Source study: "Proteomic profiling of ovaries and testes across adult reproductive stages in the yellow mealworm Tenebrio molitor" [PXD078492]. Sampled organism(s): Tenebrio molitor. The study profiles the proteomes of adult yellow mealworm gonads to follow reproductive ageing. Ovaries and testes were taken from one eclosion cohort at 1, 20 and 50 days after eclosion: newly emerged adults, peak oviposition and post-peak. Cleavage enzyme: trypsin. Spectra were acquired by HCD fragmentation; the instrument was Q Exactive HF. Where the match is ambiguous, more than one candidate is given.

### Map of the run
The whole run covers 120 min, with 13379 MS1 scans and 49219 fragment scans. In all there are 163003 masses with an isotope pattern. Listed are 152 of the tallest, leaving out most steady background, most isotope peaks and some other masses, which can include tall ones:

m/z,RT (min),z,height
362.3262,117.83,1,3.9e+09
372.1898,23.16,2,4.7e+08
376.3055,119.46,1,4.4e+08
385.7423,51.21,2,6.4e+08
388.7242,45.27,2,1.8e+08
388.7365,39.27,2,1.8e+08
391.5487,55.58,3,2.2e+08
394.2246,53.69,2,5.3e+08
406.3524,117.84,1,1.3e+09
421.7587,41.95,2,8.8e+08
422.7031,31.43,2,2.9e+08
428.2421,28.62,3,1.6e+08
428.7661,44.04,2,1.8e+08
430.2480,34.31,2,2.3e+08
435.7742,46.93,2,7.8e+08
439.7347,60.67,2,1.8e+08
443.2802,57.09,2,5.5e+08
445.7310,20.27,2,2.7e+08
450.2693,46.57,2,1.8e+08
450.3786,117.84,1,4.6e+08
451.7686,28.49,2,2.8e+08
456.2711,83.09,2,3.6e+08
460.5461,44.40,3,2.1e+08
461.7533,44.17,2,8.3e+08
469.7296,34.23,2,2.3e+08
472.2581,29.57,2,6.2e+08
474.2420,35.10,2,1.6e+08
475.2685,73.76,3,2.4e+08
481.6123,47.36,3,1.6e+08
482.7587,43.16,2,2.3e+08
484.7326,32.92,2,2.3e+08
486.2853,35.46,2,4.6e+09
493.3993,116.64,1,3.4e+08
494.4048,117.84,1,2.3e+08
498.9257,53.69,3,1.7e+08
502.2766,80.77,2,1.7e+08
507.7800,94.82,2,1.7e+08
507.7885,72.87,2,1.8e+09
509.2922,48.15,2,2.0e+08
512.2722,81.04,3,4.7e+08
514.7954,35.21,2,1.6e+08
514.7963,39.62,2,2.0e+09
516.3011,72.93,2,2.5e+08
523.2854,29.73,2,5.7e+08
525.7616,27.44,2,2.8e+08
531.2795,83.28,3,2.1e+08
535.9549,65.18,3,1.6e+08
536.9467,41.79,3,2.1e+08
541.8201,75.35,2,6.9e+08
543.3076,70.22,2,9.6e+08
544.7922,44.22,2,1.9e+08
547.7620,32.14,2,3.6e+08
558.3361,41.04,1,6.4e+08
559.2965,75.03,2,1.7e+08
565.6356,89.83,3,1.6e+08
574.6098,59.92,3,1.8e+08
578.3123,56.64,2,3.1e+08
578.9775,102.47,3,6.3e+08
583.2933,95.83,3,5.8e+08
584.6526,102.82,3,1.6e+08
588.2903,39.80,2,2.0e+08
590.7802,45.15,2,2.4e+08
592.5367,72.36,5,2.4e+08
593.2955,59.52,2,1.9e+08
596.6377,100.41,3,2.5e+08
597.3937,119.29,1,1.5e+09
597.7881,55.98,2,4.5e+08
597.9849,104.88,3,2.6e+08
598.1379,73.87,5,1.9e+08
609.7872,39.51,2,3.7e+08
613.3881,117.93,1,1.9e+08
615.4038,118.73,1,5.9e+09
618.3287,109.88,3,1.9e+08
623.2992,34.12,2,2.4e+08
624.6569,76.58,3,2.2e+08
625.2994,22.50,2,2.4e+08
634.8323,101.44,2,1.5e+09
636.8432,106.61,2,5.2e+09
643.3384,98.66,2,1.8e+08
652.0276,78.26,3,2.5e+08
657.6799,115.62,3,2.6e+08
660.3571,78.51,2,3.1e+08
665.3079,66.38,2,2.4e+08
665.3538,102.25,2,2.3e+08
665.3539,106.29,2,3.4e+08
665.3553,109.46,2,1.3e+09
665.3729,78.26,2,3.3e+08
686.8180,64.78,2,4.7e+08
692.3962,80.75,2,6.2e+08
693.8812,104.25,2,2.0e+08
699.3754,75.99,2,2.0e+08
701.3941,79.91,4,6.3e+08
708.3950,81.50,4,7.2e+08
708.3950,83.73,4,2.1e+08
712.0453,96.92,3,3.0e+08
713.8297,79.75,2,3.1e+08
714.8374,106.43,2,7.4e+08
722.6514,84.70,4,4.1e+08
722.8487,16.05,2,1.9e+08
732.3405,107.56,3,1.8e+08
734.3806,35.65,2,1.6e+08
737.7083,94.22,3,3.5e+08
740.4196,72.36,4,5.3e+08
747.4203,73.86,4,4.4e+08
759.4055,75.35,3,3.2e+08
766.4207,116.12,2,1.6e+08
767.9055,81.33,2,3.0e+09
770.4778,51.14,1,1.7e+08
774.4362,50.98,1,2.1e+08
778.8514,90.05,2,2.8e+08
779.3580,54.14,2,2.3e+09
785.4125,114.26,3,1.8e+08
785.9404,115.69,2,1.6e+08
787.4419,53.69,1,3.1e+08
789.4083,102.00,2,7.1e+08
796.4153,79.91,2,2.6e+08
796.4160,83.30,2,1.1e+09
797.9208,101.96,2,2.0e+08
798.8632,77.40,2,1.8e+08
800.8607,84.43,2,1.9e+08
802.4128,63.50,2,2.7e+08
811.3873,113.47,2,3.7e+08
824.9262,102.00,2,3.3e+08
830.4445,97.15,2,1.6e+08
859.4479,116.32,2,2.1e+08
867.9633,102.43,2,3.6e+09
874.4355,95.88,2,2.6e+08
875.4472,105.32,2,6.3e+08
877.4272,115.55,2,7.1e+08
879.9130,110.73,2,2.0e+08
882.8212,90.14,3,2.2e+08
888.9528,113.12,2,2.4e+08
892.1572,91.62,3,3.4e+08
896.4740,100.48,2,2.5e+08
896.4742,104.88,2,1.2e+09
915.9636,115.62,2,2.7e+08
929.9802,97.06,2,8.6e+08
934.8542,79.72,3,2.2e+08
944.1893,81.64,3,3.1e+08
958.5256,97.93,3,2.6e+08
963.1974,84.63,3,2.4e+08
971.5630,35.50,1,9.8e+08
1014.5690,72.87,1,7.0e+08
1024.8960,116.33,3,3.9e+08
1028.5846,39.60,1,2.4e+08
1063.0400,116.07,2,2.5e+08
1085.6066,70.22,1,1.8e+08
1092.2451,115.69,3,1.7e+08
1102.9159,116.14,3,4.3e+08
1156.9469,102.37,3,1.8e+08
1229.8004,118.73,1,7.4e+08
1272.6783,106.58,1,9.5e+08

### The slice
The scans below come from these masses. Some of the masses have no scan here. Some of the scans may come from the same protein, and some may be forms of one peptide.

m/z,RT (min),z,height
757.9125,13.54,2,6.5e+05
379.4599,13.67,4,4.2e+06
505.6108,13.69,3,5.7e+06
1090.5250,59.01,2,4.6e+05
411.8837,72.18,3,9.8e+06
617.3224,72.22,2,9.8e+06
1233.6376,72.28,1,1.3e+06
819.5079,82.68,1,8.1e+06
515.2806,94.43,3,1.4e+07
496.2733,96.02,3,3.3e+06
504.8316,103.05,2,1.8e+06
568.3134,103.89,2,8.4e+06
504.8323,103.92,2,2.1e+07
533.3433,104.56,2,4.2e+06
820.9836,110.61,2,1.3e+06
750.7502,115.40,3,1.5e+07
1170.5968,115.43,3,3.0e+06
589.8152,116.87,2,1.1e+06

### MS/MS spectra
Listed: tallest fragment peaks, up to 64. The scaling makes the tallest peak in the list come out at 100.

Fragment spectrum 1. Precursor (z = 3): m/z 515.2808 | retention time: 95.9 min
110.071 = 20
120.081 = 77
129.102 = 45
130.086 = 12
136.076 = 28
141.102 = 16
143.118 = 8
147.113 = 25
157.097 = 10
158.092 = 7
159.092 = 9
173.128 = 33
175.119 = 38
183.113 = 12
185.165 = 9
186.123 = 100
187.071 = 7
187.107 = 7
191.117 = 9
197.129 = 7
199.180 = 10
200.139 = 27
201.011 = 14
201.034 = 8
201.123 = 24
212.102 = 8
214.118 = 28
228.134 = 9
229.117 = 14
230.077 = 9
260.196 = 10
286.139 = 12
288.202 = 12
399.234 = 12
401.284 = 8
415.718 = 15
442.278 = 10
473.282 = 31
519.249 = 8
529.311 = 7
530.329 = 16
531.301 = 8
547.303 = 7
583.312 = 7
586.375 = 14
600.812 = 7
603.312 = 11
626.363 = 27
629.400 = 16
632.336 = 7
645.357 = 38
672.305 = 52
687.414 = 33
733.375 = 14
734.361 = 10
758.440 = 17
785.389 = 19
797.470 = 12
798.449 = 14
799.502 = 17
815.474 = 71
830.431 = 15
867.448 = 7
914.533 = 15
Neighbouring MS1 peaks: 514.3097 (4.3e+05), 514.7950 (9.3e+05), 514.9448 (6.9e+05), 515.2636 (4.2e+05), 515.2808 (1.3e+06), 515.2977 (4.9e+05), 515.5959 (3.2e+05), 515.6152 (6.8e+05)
Ions assigned: 175.119 is y1+, 136.076 is Imm-Y, 626.363 is y6+, 603.312 is b5+, 442.278 is y4+, 734.361 is b6+, 158.092 is y1-NH3+, 529.311 is y5+
Top candidate: (+57.02)-APTLYMIAPSPAVR (0.35)

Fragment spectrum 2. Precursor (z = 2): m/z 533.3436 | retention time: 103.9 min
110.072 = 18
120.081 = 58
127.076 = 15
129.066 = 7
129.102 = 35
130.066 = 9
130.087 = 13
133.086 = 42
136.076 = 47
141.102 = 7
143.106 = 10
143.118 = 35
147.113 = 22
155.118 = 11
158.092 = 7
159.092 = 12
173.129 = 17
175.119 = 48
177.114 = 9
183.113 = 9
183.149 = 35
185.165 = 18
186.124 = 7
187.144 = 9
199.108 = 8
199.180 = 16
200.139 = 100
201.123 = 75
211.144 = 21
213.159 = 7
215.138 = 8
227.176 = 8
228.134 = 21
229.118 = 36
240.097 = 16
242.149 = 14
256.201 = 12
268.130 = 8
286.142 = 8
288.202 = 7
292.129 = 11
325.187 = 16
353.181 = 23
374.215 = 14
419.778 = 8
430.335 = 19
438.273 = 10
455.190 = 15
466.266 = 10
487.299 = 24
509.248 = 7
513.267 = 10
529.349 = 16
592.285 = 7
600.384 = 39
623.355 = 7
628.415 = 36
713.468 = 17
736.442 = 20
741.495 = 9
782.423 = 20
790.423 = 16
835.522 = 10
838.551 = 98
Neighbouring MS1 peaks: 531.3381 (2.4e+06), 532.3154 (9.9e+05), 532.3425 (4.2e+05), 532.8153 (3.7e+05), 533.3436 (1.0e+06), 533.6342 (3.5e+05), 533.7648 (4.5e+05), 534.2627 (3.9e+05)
Ions assigned: 200.139 is a2+, 838.551 is y8+, 175.119 is y1+, 628.415 is y6+, 228.134 is b2+, 529.349 is y5+, 325.187 is b3+, 242.149 is int(GAI), 438.273 is b4+, 741.495 is y7+, 419.778 is y8++, 288.202 is y2+, 158.092 is y1-NH3+
Top candidate: (+57.02)-GLPIVGAILR (0.70)

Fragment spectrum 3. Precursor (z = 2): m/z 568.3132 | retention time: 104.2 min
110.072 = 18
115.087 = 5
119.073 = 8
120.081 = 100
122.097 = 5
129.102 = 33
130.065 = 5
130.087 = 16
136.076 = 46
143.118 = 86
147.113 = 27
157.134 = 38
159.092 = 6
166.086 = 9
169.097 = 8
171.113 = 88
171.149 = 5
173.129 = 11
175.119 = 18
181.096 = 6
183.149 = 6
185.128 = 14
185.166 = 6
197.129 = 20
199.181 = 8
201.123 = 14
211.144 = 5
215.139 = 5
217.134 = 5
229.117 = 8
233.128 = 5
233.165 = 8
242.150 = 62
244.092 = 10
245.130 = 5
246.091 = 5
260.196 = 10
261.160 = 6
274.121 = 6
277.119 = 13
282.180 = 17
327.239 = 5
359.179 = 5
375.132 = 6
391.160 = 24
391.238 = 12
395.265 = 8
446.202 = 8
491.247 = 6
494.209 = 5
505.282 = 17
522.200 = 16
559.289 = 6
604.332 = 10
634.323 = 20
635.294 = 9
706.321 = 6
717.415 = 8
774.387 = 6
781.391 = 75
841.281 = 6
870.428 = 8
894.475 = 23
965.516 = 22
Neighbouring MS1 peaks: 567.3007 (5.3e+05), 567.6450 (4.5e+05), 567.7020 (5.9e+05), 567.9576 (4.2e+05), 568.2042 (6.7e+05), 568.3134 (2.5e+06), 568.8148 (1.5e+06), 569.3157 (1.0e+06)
Ions assigned: 120.081 is Imm-F, 171.113 is b2+, 143.118 is a2+, 781.391 is y6+, 242.150 is b3+, 157.134 is int(LA-CO), 129.102 is y1-H2O+, 147.113 is y1+, 391.160 is int(FEN), 894.475 is y7+, 965.516 is y8+, 634.323 is y5+, 505.282 is y4+, 522.200 is int(FENM), 130.087 is y1-NH3+, 185.128 is int(LA), 277.119 is int(FE), 391.238 is y3+, 260.196 is y2+, 244.092 is int(EN), 233.165 is int(IF-CO), 375.132 is int(ENM), 261.160 is int(IF), 245.130 is int(MI), 246.091 is int(NM)
Top candidate: GLAIFENMIK (0.99)

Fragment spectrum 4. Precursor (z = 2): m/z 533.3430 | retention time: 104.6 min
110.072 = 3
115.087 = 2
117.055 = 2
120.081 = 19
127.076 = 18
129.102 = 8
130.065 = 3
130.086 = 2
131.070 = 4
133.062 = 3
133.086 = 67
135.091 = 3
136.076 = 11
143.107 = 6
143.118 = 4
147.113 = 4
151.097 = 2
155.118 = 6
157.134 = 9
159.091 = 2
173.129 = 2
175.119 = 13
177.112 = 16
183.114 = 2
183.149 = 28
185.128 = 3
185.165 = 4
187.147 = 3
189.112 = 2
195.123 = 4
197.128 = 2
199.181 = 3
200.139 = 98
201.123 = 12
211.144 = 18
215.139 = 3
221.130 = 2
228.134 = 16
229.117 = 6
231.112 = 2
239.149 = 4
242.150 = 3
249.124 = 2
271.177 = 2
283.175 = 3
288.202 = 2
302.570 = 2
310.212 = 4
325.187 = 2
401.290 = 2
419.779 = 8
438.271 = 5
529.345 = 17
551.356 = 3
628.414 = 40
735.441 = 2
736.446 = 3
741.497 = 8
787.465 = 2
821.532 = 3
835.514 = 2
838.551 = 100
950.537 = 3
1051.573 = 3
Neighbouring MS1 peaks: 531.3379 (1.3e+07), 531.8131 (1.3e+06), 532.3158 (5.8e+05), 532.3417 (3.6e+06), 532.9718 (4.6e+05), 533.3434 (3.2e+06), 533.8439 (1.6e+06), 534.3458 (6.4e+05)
Ions assigned: 838.551 is y8+, 200.139 is a2+, 628.414 is y6+, 183.149 is int(LP-CO), 211.144 is int(LP), 529.345 is y5+, 228.134 is b2+, 175.119 is y1+, 157.134 is int(AI-CO), 419.779 is y8++, 741.497 is y7+, 438.271 is b4+, 310.212 is int(PIV), 242.150 is int(GAI), 551.356 is int(PIVGAI), 185.128 is int(AI), 821.532 is y8-NH3+, 401.290 is y3+, 288.202 is y2+, 271.177 is y2-NH3+, 325.187 is b3+
Top candidate: (+57.02)-GLPIVGAILR (0.70)

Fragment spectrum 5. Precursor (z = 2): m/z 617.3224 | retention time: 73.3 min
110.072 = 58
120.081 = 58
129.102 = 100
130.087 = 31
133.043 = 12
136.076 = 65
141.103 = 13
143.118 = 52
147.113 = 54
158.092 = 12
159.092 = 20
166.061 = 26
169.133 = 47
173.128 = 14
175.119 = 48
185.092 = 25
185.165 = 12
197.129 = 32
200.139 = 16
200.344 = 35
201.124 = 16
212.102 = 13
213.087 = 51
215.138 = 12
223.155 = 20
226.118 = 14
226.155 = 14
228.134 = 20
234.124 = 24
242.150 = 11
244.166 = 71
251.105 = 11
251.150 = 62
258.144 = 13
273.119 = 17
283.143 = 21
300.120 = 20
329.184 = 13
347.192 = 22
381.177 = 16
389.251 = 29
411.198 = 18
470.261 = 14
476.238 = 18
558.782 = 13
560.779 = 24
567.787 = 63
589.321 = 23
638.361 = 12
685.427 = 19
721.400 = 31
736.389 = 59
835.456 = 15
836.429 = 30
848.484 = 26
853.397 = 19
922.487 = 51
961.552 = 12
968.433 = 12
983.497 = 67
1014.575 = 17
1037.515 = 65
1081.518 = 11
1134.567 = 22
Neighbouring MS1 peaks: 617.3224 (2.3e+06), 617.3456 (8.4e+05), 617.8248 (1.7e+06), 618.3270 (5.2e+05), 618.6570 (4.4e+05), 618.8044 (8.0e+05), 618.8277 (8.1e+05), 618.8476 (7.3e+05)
Ions assigned: 983.497 is y9+, 251.150 is b2+, 110.072 is Imm-H, 120.081 is Imm-F, 175.119 is y1+, 721.400 is y7+, 836.429 is y8+, 560.779 is y10++, 223.155 is a2+, 228.134 is int(GVA), 258.144 is int(TGV), 329.184 is int(TGVA), 158.092 is y1-NH3+
Top candidate: LHFDTGVAFAR (0.99)

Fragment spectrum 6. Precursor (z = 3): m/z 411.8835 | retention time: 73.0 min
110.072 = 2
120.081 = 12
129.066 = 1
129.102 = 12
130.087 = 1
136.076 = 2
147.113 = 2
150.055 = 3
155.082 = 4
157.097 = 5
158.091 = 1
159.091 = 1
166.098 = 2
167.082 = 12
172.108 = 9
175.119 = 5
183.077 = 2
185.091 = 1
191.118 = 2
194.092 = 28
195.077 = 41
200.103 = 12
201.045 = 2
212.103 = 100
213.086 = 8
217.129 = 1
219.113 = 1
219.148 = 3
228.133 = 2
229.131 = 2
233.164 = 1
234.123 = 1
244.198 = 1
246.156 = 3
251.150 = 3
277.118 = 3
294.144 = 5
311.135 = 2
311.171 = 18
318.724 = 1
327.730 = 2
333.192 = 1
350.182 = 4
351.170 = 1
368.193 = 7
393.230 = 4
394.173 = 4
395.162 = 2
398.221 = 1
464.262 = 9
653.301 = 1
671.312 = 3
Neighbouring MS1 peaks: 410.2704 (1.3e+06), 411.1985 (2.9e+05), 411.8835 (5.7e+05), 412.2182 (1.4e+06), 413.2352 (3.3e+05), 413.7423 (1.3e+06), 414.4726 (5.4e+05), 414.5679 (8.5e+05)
Ions assigned: 120.081 is Imm-F, 464.262 is y4+, 175.119 is y1+, 246.156 is y2+, 251.150 is b2+, 671.312 is b6+, 110.072 is Imm-H, 229.131 is y2-NH3+, 398.221 is b3+, 653.301 is b6-H2O+, 158.091 is y1-NH3+
Top candidate: LHFDTGVAFAR (0.90)

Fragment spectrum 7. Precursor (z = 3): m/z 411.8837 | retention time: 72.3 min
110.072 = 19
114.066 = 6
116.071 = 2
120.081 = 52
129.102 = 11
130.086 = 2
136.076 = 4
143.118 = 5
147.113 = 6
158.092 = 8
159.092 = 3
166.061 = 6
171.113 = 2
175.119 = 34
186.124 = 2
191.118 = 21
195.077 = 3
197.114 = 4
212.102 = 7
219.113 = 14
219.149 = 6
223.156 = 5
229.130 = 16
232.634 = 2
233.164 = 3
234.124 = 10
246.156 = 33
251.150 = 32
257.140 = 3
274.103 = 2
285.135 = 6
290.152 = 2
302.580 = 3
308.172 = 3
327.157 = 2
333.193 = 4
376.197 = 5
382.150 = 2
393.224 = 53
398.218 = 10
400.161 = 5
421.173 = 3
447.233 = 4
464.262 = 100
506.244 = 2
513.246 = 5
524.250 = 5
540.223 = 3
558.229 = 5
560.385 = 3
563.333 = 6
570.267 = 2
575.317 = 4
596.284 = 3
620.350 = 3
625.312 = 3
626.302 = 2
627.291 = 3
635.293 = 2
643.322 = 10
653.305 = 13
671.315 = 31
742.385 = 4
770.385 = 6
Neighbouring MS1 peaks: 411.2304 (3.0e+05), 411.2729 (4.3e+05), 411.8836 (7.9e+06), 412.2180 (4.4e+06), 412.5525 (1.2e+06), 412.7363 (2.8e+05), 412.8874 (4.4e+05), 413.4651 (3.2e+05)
The same precursor as scan 6. Recurring here: scan 6's b2+, b3+, b6+, y1+, y2+ and y4+.
Ions assigned: 464.262 is y4+, 393.224 is y3+, 120.081 is Imm-F, 175.119 is y1+, 246.156 is y2+, 251.150 is b2+, 671.315 is b6+, 191.118 is int(AF-CO), 110.072 is Imm-H, 229.130 is y2-NH3+, 219.113 is int(AF), 653.305 is b6-H2O+, 643.322 is a6+, 398.218 is b3+, 158.092 is y1-NH3+, 285.135 is int(HF), 563.333 is y5+, 770.385 is b7+, 400.161 is int(HFD), 376.197 is y3-NH3+, 513.246 is b4+, 223.156 is a2+, 143.118 is int(VA-CO), 197.114 is y3++, 742.385 is a7+, 447.233 is y4-NH3+, 257.140 is int(HF-CO), 421.173 is int(FDTG), 620.350 is y6+, 596.284 is b5-H2O+, 290.152 is int(AFA), 171.113 is int(VA), 327.157 is b6-H2O++, 274.103 is int(DTG), 232.634 is y4++
Top candidate: LHFDTGVAFAR (0.99)

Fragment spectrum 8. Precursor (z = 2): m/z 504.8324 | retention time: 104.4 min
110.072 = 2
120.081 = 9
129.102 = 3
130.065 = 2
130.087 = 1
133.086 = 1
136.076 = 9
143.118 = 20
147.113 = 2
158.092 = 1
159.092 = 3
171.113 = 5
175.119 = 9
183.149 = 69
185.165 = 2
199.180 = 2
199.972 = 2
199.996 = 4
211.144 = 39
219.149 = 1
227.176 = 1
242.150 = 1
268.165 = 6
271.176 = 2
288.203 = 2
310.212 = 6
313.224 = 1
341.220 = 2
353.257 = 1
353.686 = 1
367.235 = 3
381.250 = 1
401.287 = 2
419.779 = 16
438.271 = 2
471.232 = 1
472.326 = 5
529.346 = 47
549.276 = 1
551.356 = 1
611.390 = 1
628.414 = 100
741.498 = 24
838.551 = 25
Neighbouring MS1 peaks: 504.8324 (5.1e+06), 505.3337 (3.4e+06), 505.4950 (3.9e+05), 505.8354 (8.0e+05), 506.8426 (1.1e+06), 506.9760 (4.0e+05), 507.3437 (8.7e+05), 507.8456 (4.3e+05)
Ions assigned: 628.414 is y6+, 183.149 is int(LP-CO), 529.346 is y5+, 211.144 is int(LP), 838.551 is y8+, 741.498 is y7+, 143.118 is a2+, 419.779 is y8++, 175.119 is y1+, 268.165 is b3+, 310.212 is int(PIV), 171.113 is b2+, 472.326 is y4+, 367.235 is int(PIVG), 271.176 is y2-NH3+, 401.287 is y3+, 288.203 is y2+, 438.271 is int(PIVGA), 341.220 is int(IVGA), 199.180 is int(IL-CO), 242.150 is int(GAI), 611.390 is y6-NH3+, 227.176 is int(IL), 381.250 is b4+, 551.356 is int(PIVGAI), 353.257 is a4+, 158.092 is y1-NH3+
Top candidate: GLPIVGAILR (0.99)

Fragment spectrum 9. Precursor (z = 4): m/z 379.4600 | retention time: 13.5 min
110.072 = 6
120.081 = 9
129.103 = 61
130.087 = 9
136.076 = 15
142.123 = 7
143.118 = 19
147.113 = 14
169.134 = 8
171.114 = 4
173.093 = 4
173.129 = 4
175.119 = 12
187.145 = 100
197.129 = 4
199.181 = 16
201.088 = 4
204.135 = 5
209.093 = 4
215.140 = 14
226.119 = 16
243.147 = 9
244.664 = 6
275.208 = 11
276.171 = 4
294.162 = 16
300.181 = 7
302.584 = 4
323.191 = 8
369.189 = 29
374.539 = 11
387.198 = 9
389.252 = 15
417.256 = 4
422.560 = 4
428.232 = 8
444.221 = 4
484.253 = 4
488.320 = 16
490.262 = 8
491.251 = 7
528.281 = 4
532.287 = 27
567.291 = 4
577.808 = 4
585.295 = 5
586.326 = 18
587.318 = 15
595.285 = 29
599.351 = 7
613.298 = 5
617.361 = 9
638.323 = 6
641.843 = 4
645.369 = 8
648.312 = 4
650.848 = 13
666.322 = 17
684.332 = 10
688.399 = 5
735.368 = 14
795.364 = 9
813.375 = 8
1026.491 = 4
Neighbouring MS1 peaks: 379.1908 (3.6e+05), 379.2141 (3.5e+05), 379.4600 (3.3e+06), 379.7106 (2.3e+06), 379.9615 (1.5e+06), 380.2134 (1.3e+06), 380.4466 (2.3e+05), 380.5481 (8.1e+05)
Ions assigned: 187.145 is a2+, 129.103 is y1-H2O+, 369.189 is int(ETR-H2O), 586.326 is y10++, 488.320 is y4+, 389.252 is y3+, 147.113 is y1+, 215.140 is b2+, 650.848 is y11++, 275.208 is y2+, 617.361 is y5+, 130.087 is y1-NH3+, 387.198 is int(ETR), 300.181 is y5-H2O++, 599.351 is y5-H2O+, 244.664 is y4++, 688.399 is y6+, 641.843 is y11-H2O++, 197.129 is b2-H2O+, 484.253 is int(ETRP), 577.808 is y10-NH3++
Top candidate: TIETRPEAEVNKK (0.99)

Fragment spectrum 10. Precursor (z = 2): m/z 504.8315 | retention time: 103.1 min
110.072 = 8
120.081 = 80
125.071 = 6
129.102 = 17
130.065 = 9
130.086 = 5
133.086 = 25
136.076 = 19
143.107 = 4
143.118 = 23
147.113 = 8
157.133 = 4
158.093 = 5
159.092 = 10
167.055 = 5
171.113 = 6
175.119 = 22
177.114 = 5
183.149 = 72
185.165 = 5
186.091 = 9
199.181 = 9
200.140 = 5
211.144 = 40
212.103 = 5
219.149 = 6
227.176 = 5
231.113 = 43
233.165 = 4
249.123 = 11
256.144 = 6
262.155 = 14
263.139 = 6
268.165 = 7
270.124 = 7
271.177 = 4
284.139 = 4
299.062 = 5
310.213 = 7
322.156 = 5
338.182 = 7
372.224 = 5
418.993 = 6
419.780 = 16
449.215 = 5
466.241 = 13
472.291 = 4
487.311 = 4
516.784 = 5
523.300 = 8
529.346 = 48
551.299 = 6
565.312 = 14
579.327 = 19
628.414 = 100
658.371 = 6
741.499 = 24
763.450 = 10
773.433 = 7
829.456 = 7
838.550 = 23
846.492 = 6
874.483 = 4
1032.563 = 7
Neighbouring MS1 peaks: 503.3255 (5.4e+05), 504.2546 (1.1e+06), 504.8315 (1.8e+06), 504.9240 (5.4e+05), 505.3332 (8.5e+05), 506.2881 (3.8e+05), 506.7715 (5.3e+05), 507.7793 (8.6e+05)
Same precursor as scan 8. Recurring here: that scan's b2+, b3+, y1+, y5+, y6+, y7+, y8+ and y8++.
Ions assigned: 628.414 is y6+, 529.346 is y5+, 741.499 is y7+, 838.550 is y8+, 143.118 is a2+, 175.119 is y1+, 419.780 is y8++, 268.165 is b3+, 310.213 is int(PIV), 171.113 is b2+, 158.093 is y1-NH3+, 271.177 is y2-NH3+
Top candidate: GLPIVGAILR (0.99)

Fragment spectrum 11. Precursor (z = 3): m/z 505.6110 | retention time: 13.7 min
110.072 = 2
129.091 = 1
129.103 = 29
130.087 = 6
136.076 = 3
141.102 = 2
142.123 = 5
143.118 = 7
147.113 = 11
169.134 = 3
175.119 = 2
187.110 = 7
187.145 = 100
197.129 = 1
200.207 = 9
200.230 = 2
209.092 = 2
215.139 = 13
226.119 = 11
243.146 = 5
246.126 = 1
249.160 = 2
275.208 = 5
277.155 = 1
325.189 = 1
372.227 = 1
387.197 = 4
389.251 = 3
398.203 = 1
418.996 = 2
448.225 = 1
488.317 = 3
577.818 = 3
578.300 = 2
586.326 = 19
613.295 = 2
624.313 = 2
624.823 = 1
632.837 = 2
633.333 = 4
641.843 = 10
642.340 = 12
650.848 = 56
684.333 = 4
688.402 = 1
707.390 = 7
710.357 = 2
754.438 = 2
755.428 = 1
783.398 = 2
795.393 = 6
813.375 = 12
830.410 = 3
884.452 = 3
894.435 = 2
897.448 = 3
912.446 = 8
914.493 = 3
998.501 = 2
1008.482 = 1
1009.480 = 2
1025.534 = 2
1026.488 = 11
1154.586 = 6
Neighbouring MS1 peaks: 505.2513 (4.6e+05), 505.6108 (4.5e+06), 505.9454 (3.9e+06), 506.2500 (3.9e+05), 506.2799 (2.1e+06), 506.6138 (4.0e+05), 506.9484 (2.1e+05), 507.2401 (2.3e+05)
Same neutral mass as scan 9, in a different charge state and at about the same time. Shared peaks include that scan's b2+, y1+, y2+, y3+, y4+, y6+, y10++ and y11++.
Ions assigned: 187.145 is a2+, 650.848 is y11++, 129.103 is y1-H2O+, 586.326 is y10++, 215.139 is b2+, 642.340 is y11-NH3++, 147.113 is y1+, 641.843 is y11-H2O++, 707.390 is y12++, 130.087 is y1-NH3+, 243.146 is int(NK), 275.208 is y2+, 387.197 is int(ETR), 914.493 is y8+, 389.251 is y3+, 488.317 is y4+, 577.818 is y10-NH3++, 197.129 is b2-H2O+, 688.402 is y6+, 372.227 is y3-NH3+
Top candidate: TIETRPEAEVNKK (0.99)

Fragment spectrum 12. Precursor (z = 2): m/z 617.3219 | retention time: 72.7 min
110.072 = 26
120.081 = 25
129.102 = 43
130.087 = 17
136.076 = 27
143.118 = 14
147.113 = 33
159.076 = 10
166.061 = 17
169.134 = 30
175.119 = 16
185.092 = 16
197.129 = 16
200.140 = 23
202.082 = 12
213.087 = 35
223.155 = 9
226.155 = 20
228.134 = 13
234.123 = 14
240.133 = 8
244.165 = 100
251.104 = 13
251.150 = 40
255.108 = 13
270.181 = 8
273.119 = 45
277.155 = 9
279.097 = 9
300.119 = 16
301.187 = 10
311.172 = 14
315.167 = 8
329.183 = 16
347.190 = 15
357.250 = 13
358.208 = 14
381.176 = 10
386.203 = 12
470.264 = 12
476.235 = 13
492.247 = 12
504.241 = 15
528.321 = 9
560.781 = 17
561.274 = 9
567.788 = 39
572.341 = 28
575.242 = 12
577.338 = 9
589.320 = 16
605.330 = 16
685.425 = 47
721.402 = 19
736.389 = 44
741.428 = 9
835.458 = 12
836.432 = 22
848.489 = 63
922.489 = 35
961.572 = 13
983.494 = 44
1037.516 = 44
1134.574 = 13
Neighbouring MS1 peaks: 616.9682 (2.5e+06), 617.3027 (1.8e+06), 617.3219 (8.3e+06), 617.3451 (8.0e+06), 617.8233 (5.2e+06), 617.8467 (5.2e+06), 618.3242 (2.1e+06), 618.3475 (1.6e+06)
Same precursor as scan 5. The peaks in common include scan 5's b2+, y1+, y7+, y8+, y9+ and y10++.
Ions assigned: 983.494 is y9+, 251.150 is b2+, 110.072 is Imm-H, 120.081 is Imm-F, 836.432 is y8+, 721.402 is y7+, 560.781 is y10++, 175.119 is y1+, 492.247 is y9++, 223.155 is a2+
Top candidate: LHFDTGVAFAR (0.99)
Probably mixed in: ASNLYITNLPK/2 at m/z 617.35, with 147.113 is y1+, 159.076 is b2+, 244.165 is y2+, 273.119 is b3+, 357.250 is y3+, 386.203 is b4+, 572.341 is y5+, 685.425 is y6+, 848.489 is y7+, 961.572 is y8+

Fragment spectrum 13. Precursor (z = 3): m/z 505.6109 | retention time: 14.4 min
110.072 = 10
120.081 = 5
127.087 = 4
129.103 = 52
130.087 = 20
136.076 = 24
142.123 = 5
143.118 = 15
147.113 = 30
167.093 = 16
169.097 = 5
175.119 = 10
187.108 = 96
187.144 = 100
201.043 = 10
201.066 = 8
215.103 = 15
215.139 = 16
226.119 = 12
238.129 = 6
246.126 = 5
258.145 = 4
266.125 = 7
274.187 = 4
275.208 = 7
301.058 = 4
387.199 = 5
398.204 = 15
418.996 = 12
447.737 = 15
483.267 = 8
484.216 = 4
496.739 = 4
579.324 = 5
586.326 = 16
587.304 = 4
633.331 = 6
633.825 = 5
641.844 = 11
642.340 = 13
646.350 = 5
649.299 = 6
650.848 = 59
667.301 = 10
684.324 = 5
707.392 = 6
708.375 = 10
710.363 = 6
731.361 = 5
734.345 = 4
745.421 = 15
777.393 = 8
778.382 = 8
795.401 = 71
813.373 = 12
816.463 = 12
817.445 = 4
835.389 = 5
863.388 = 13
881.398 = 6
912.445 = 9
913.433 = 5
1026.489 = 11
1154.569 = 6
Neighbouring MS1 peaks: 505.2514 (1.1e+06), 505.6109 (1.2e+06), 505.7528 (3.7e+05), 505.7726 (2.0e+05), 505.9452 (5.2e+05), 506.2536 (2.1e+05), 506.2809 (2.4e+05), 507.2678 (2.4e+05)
Same neutral mass as scan 9, in a different charge state. Shared peaks include scan 9's b2+, y1+, y2+, y10++ and y11++.
Ions assigned: 187.144 is a2+, 650.848 is y11++, 129.103 is y1-H2O+, 147.113 is y1+, 130.087 is y1-NH3+, 586.326 is y10++, 215.139 is b2+, 642.340 is y11-NH3++, 641.844 is y11-H2O++, 275.208 is y2+, 707.392 is y12++, 387.199 is int(ETR), 817.445 is y7+
Top candidate: TIETRPEAEVNKK (0.99)

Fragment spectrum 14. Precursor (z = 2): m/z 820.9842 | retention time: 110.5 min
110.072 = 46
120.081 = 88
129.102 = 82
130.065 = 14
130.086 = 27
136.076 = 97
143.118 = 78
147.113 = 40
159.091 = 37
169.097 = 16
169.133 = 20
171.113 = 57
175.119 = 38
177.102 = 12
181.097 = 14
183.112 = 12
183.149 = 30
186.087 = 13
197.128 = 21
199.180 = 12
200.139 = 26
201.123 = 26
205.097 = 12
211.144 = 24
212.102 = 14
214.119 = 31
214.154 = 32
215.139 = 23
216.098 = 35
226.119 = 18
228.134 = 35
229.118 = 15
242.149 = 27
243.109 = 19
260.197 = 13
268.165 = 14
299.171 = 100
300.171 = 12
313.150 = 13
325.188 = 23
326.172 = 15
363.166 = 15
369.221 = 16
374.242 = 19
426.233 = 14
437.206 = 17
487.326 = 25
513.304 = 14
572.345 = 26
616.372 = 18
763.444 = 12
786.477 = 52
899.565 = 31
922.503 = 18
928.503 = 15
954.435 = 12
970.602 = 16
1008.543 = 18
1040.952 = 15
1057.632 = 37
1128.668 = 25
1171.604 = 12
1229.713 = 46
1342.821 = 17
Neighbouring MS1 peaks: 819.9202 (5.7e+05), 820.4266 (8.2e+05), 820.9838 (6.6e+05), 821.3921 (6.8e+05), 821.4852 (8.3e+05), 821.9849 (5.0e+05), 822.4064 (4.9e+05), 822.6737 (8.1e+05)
Ions assigned: 299.171 is b3+, 129.102 is y1-H2O+, 143.118 is a2+, 171.113 is b2+, 786.477 is y7+, 1229.713 is y12+, 147.113 is y1+, 1057.632 is y10+, 899.565 is y8+, 130.086 is y1-NH3+, 242.149 is int(AIG), 1128.668 is y11+, 487.326 is y4+, 374.242 is y3+, 616.372 is y5+, 1342.821 is y13+, 970.602 is y9+, 513.304 is b5+, 260.197 is y2+
Top candidate: AVQITASAIGLELNLK (0.99)

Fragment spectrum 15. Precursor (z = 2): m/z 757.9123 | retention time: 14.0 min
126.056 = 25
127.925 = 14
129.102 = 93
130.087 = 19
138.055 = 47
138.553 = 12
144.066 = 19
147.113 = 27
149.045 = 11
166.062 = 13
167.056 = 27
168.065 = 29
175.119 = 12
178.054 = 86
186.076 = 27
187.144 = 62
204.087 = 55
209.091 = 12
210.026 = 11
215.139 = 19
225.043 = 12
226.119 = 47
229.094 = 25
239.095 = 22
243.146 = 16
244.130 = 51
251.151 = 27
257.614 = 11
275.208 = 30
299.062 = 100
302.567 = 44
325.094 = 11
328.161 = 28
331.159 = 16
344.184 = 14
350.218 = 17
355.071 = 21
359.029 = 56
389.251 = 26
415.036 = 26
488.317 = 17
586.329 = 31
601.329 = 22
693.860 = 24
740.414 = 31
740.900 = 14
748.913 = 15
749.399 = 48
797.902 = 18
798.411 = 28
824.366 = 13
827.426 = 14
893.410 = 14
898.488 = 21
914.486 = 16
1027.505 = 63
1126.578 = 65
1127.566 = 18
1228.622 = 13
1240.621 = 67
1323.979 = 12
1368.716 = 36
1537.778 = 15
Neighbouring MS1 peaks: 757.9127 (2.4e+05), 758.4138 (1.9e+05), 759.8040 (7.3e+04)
The same neutral mass as scan 13, in a different charge state and at about the same time. Shared peaks include that scan's b2+, y1+, y2+ and y10++.
Ions assigned: 129.102 is y1-H2O+, 1240.621 is b11+, 1126.578 is b10+, 1027.505 is b9+, 187.144 is a2+, 749.399 is precursor-NH3++, 1368.716 is b12+, 586.329 is y10++, 275.208 is y2+, 147.113 is y1+, 389.251 is y3+, 601.329 is b5+, 130.087 is y1-NH3+, 215.139 is b2+, 488.317 is y4+, 914.486 is y8+, 748.913 is precursor-H2O++, 827.426 is b7+, 344.184 is b3+
Top candidate: TIETRPEAEVNKK (0.99)

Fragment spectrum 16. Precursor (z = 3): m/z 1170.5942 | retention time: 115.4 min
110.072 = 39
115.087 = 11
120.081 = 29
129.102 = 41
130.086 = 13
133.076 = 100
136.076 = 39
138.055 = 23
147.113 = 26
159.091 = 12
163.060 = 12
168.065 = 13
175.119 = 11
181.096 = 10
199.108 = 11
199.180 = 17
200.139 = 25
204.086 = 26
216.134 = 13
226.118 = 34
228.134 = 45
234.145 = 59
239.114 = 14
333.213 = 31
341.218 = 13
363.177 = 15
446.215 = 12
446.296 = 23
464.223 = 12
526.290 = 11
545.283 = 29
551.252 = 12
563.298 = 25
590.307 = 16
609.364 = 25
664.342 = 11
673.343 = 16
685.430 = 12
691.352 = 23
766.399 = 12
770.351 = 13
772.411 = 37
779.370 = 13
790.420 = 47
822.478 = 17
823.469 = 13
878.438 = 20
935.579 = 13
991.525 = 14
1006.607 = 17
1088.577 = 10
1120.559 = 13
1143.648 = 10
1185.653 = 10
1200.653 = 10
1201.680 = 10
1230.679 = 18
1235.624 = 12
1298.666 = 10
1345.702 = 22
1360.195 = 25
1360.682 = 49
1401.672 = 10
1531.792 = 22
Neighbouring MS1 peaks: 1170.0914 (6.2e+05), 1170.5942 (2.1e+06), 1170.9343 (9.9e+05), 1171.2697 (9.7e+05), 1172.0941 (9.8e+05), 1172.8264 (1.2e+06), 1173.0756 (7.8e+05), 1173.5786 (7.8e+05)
Ions assigned: 234.145 is y2+, 790.420 is b7+, 228.134 is b2+, 129.102 is y1-H2O+, 136.076 is Imm-Y, 110.072 is Imm-H, 772.411 is b7-H2O+, 226.118 is int(PQ), 333.213 is y3+, 120.081 is Imm-F, 147.113 is y1+, 609.364 is y5+, 1360.195 is y24++, 200.139 is a2+, 446.296 is y4+, 691.352 is b6+, 1345.702 is y12+, 1531.792 is y13+, 1230.679 is y11+, 822.478 is y7+, 1006.607 is y9+, 590.307 is b5+, 673.343 is b6-H2O+, 363.177 is int(PQH), 239.114 is int(HT), 130.086 is y1-NH3+, 216.134 is y2-H2O+, 464.223 is int(PQHT), 159.091 is Imm-W, 766.399 is y13++, 664.342 is y12-H2O++, 526.290 is int(PTLVD), 199.108 is int(PT), 1200.653 is b11+, 1143.648 is y10+, 1298.666 is b12-NH3+, 181.096 is int(PT-H2O)
Top candidate: LNPQHTVPTLVDEDGFTLWDSHAINVYLVSK as its M+1 isotope (0.99)

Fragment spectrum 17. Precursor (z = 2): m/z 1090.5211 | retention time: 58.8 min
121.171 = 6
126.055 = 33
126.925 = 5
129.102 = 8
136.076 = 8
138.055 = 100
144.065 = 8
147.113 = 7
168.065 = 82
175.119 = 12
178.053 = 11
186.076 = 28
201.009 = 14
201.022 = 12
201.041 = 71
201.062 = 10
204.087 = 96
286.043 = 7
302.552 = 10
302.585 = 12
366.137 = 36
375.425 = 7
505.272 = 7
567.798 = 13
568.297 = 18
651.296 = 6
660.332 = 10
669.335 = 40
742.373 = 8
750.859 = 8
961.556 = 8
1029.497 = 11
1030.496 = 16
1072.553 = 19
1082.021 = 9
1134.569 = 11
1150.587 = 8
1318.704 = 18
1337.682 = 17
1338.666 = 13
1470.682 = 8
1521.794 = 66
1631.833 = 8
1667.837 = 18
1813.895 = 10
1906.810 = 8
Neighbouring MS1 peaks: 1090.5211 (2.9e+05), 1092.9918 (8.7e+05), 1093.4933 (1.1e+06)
Ions assigned: no assignments
Top candidate: no reliable match

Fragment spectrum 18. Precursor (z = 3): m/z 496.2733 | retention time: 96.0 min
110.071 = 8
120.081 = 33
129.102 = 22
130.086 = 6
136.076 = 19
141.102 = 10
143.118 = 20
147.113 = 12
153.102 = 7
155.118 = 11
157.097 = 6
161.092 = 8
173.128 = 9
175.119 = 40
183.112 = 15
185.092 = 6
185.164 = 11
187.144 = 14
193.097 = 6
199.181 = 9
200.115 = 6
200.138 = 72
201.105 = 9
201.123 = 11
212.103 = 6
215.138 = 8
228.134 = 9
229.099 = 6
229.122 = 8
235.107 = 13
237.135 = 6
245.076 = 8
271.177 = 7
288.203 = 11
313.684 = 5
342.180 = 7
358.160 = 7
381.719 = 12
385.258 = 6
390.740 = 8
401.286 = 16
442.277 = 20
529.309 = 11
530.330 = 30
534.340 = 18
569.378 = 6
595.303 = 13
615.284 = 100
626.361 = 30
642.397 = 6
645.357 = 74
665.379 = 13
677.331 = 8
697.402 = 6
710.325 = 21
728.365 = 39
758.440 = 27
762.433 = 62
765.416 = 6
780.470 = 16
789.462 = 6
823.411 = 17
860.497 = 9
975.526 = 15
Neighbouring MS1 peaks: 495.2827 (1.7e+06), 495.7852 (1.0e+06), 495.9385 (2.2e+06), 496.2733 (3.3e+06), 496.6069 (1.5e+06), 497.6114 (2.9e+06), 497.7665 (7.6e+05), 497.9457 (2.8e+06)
Ions assigned: 175.119 is y1+, 626.361 is y6+, 442.277 is y4+, 136.076 is Imm-Y, 529.309 is y5+, 141.102 is a2+, 677.331 is b6+, 697.402 is y7+, 313.684 is y6++
Top candidate: APTLYMIAPSPAVR (0.90)
Probably mixed in: GRTQGDILDEILR/3 at m/z 495.94, with 288.203 is y2+, 401.286 is y3+, 530.330 is y4+, 615.284 is b6+, 645.357 is y5+, 728.365 is b7+, 758.440 is y6+

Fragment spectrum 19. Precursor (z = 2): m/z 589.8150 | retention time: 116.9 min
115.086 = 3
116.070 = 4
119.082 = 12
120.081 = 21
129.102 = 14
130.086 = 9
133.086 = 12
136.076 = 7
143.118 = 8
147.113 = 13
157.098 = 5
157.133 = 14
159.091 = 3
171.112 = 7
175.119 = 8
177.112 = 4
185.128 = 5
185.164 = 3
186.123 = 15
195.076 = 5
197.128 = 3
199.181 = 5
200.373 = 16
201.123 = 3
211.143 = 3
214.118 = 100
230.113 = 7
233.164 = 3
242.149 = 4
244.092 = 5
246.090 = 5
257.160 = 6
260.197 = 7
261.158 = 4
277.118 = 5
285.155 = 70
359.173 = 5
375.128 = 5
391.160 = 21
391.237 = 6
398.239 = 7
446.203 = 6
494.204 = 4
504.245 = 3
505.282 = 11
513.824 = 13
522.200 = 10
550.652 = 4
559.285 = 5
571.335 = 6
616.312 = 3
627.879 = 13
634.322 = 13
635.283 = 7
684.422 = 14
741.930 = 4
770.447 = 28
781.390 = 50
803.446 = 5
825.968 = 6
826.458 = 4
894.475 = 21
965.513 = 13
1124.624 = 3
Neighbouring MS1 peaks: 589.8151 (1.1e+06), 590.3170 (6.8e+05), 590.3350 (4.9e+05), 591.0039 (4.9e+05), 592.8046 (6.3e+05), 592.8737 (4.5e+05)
Compared with scan 3, this peptide measures about 43.00 Da heavier. Shared peaks include scan 3's y1+, y2+, y3+, y4+, y5+, y6+, y7+ and y8+. Shifted by that mass: scan 3's b2+ to 214.118, b3+ to 285.155.
Ions assigned: 214.118 is b2+, 285.155 is b3+, 781.390 is y6+, 391.160 is int(FEN), 120.081 is Imm-F, 894.475 is y7+, 186.123 is a2+, 129.102 is y1-H2O+, 157.133 is int(LA-CO), 634.322 is y5+, 965.513 is y8+, 147.113 is y1+, 505.282 is y4+, 522.200 is int(FENM), 130.086 is y1-NH3+, 260.197 is y2+, 398.239 is b4+, 391.237 is y3+, 257.160 is a3+, 277.118 is int(FE), 246.090 is int(NM), 185.128 is int(LA), 359.173 is int(NMI), 244.092 is int(EN), 261.158 is int(IF), 233.164 is int(IF-CO), 504.245 is int(IFEN), 616.312 is y5-H2O+
Top candidate: (+43.01)-GLAIFENMIK (0.85)

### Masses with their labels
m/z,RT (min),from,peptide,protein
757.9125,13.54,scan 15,TIETRPEAEVNKK,GSTe6
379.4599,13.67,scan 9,TIETRPEAEVNKK,GSTe6
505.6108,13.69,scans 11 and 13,TIETRPEAEVNKK,GSTe6
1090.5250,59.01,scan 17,not assigned,-
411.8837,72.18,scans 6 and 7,LHFDTGVAFAR,GSTe6
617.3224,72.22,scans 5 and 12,LHFDTGVAFAR,GSTe6
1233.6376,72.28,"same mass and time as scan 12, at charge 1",LHFDTGVAFAR,GSTe6
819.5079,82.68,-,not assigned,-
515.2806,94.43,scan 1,(+57.02)-APTLYMIAPSPAVR (only a guess),"GSTe6, if the peptide is right"
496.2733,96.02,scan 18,APTLYMIAPSPAVR,GSTe6
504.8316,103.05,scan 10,GLPIVGAILR,GSTe6
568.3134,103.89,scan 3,GLAIFENMIK,GSTe6
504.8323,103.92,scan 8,GLPIVGAILR,GSTe6
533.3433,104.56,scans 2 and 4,(+57.02)-GLPIVGAILR (uncertain),"GSTe6, if the peptide is right"
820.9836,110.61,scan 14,AVQITASAIGLELNLK,GSTe6
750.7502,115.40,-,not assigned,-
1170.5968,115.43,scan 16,LNPQHTVPTLVDEDGFTLWDSHAINVYLVSK as its M+1 isotope,GSTe6
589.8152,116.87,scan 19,(+43.01)-GLAIFENMIK,GSTe6

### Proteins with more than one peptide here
- Scans 3, 5, 6, 7, 8, 9, 10, 11, 12, 13, 14, 15, 16, 18 and 19: 7 peptides of Glutathione S-transferase epsilon (GSTe6, A0A077D0B5). These scans cover residues 2-31, 48-78, 100-120 and 190-212 of its 217 residues. Scans 1, 2 and 4 may belong here too.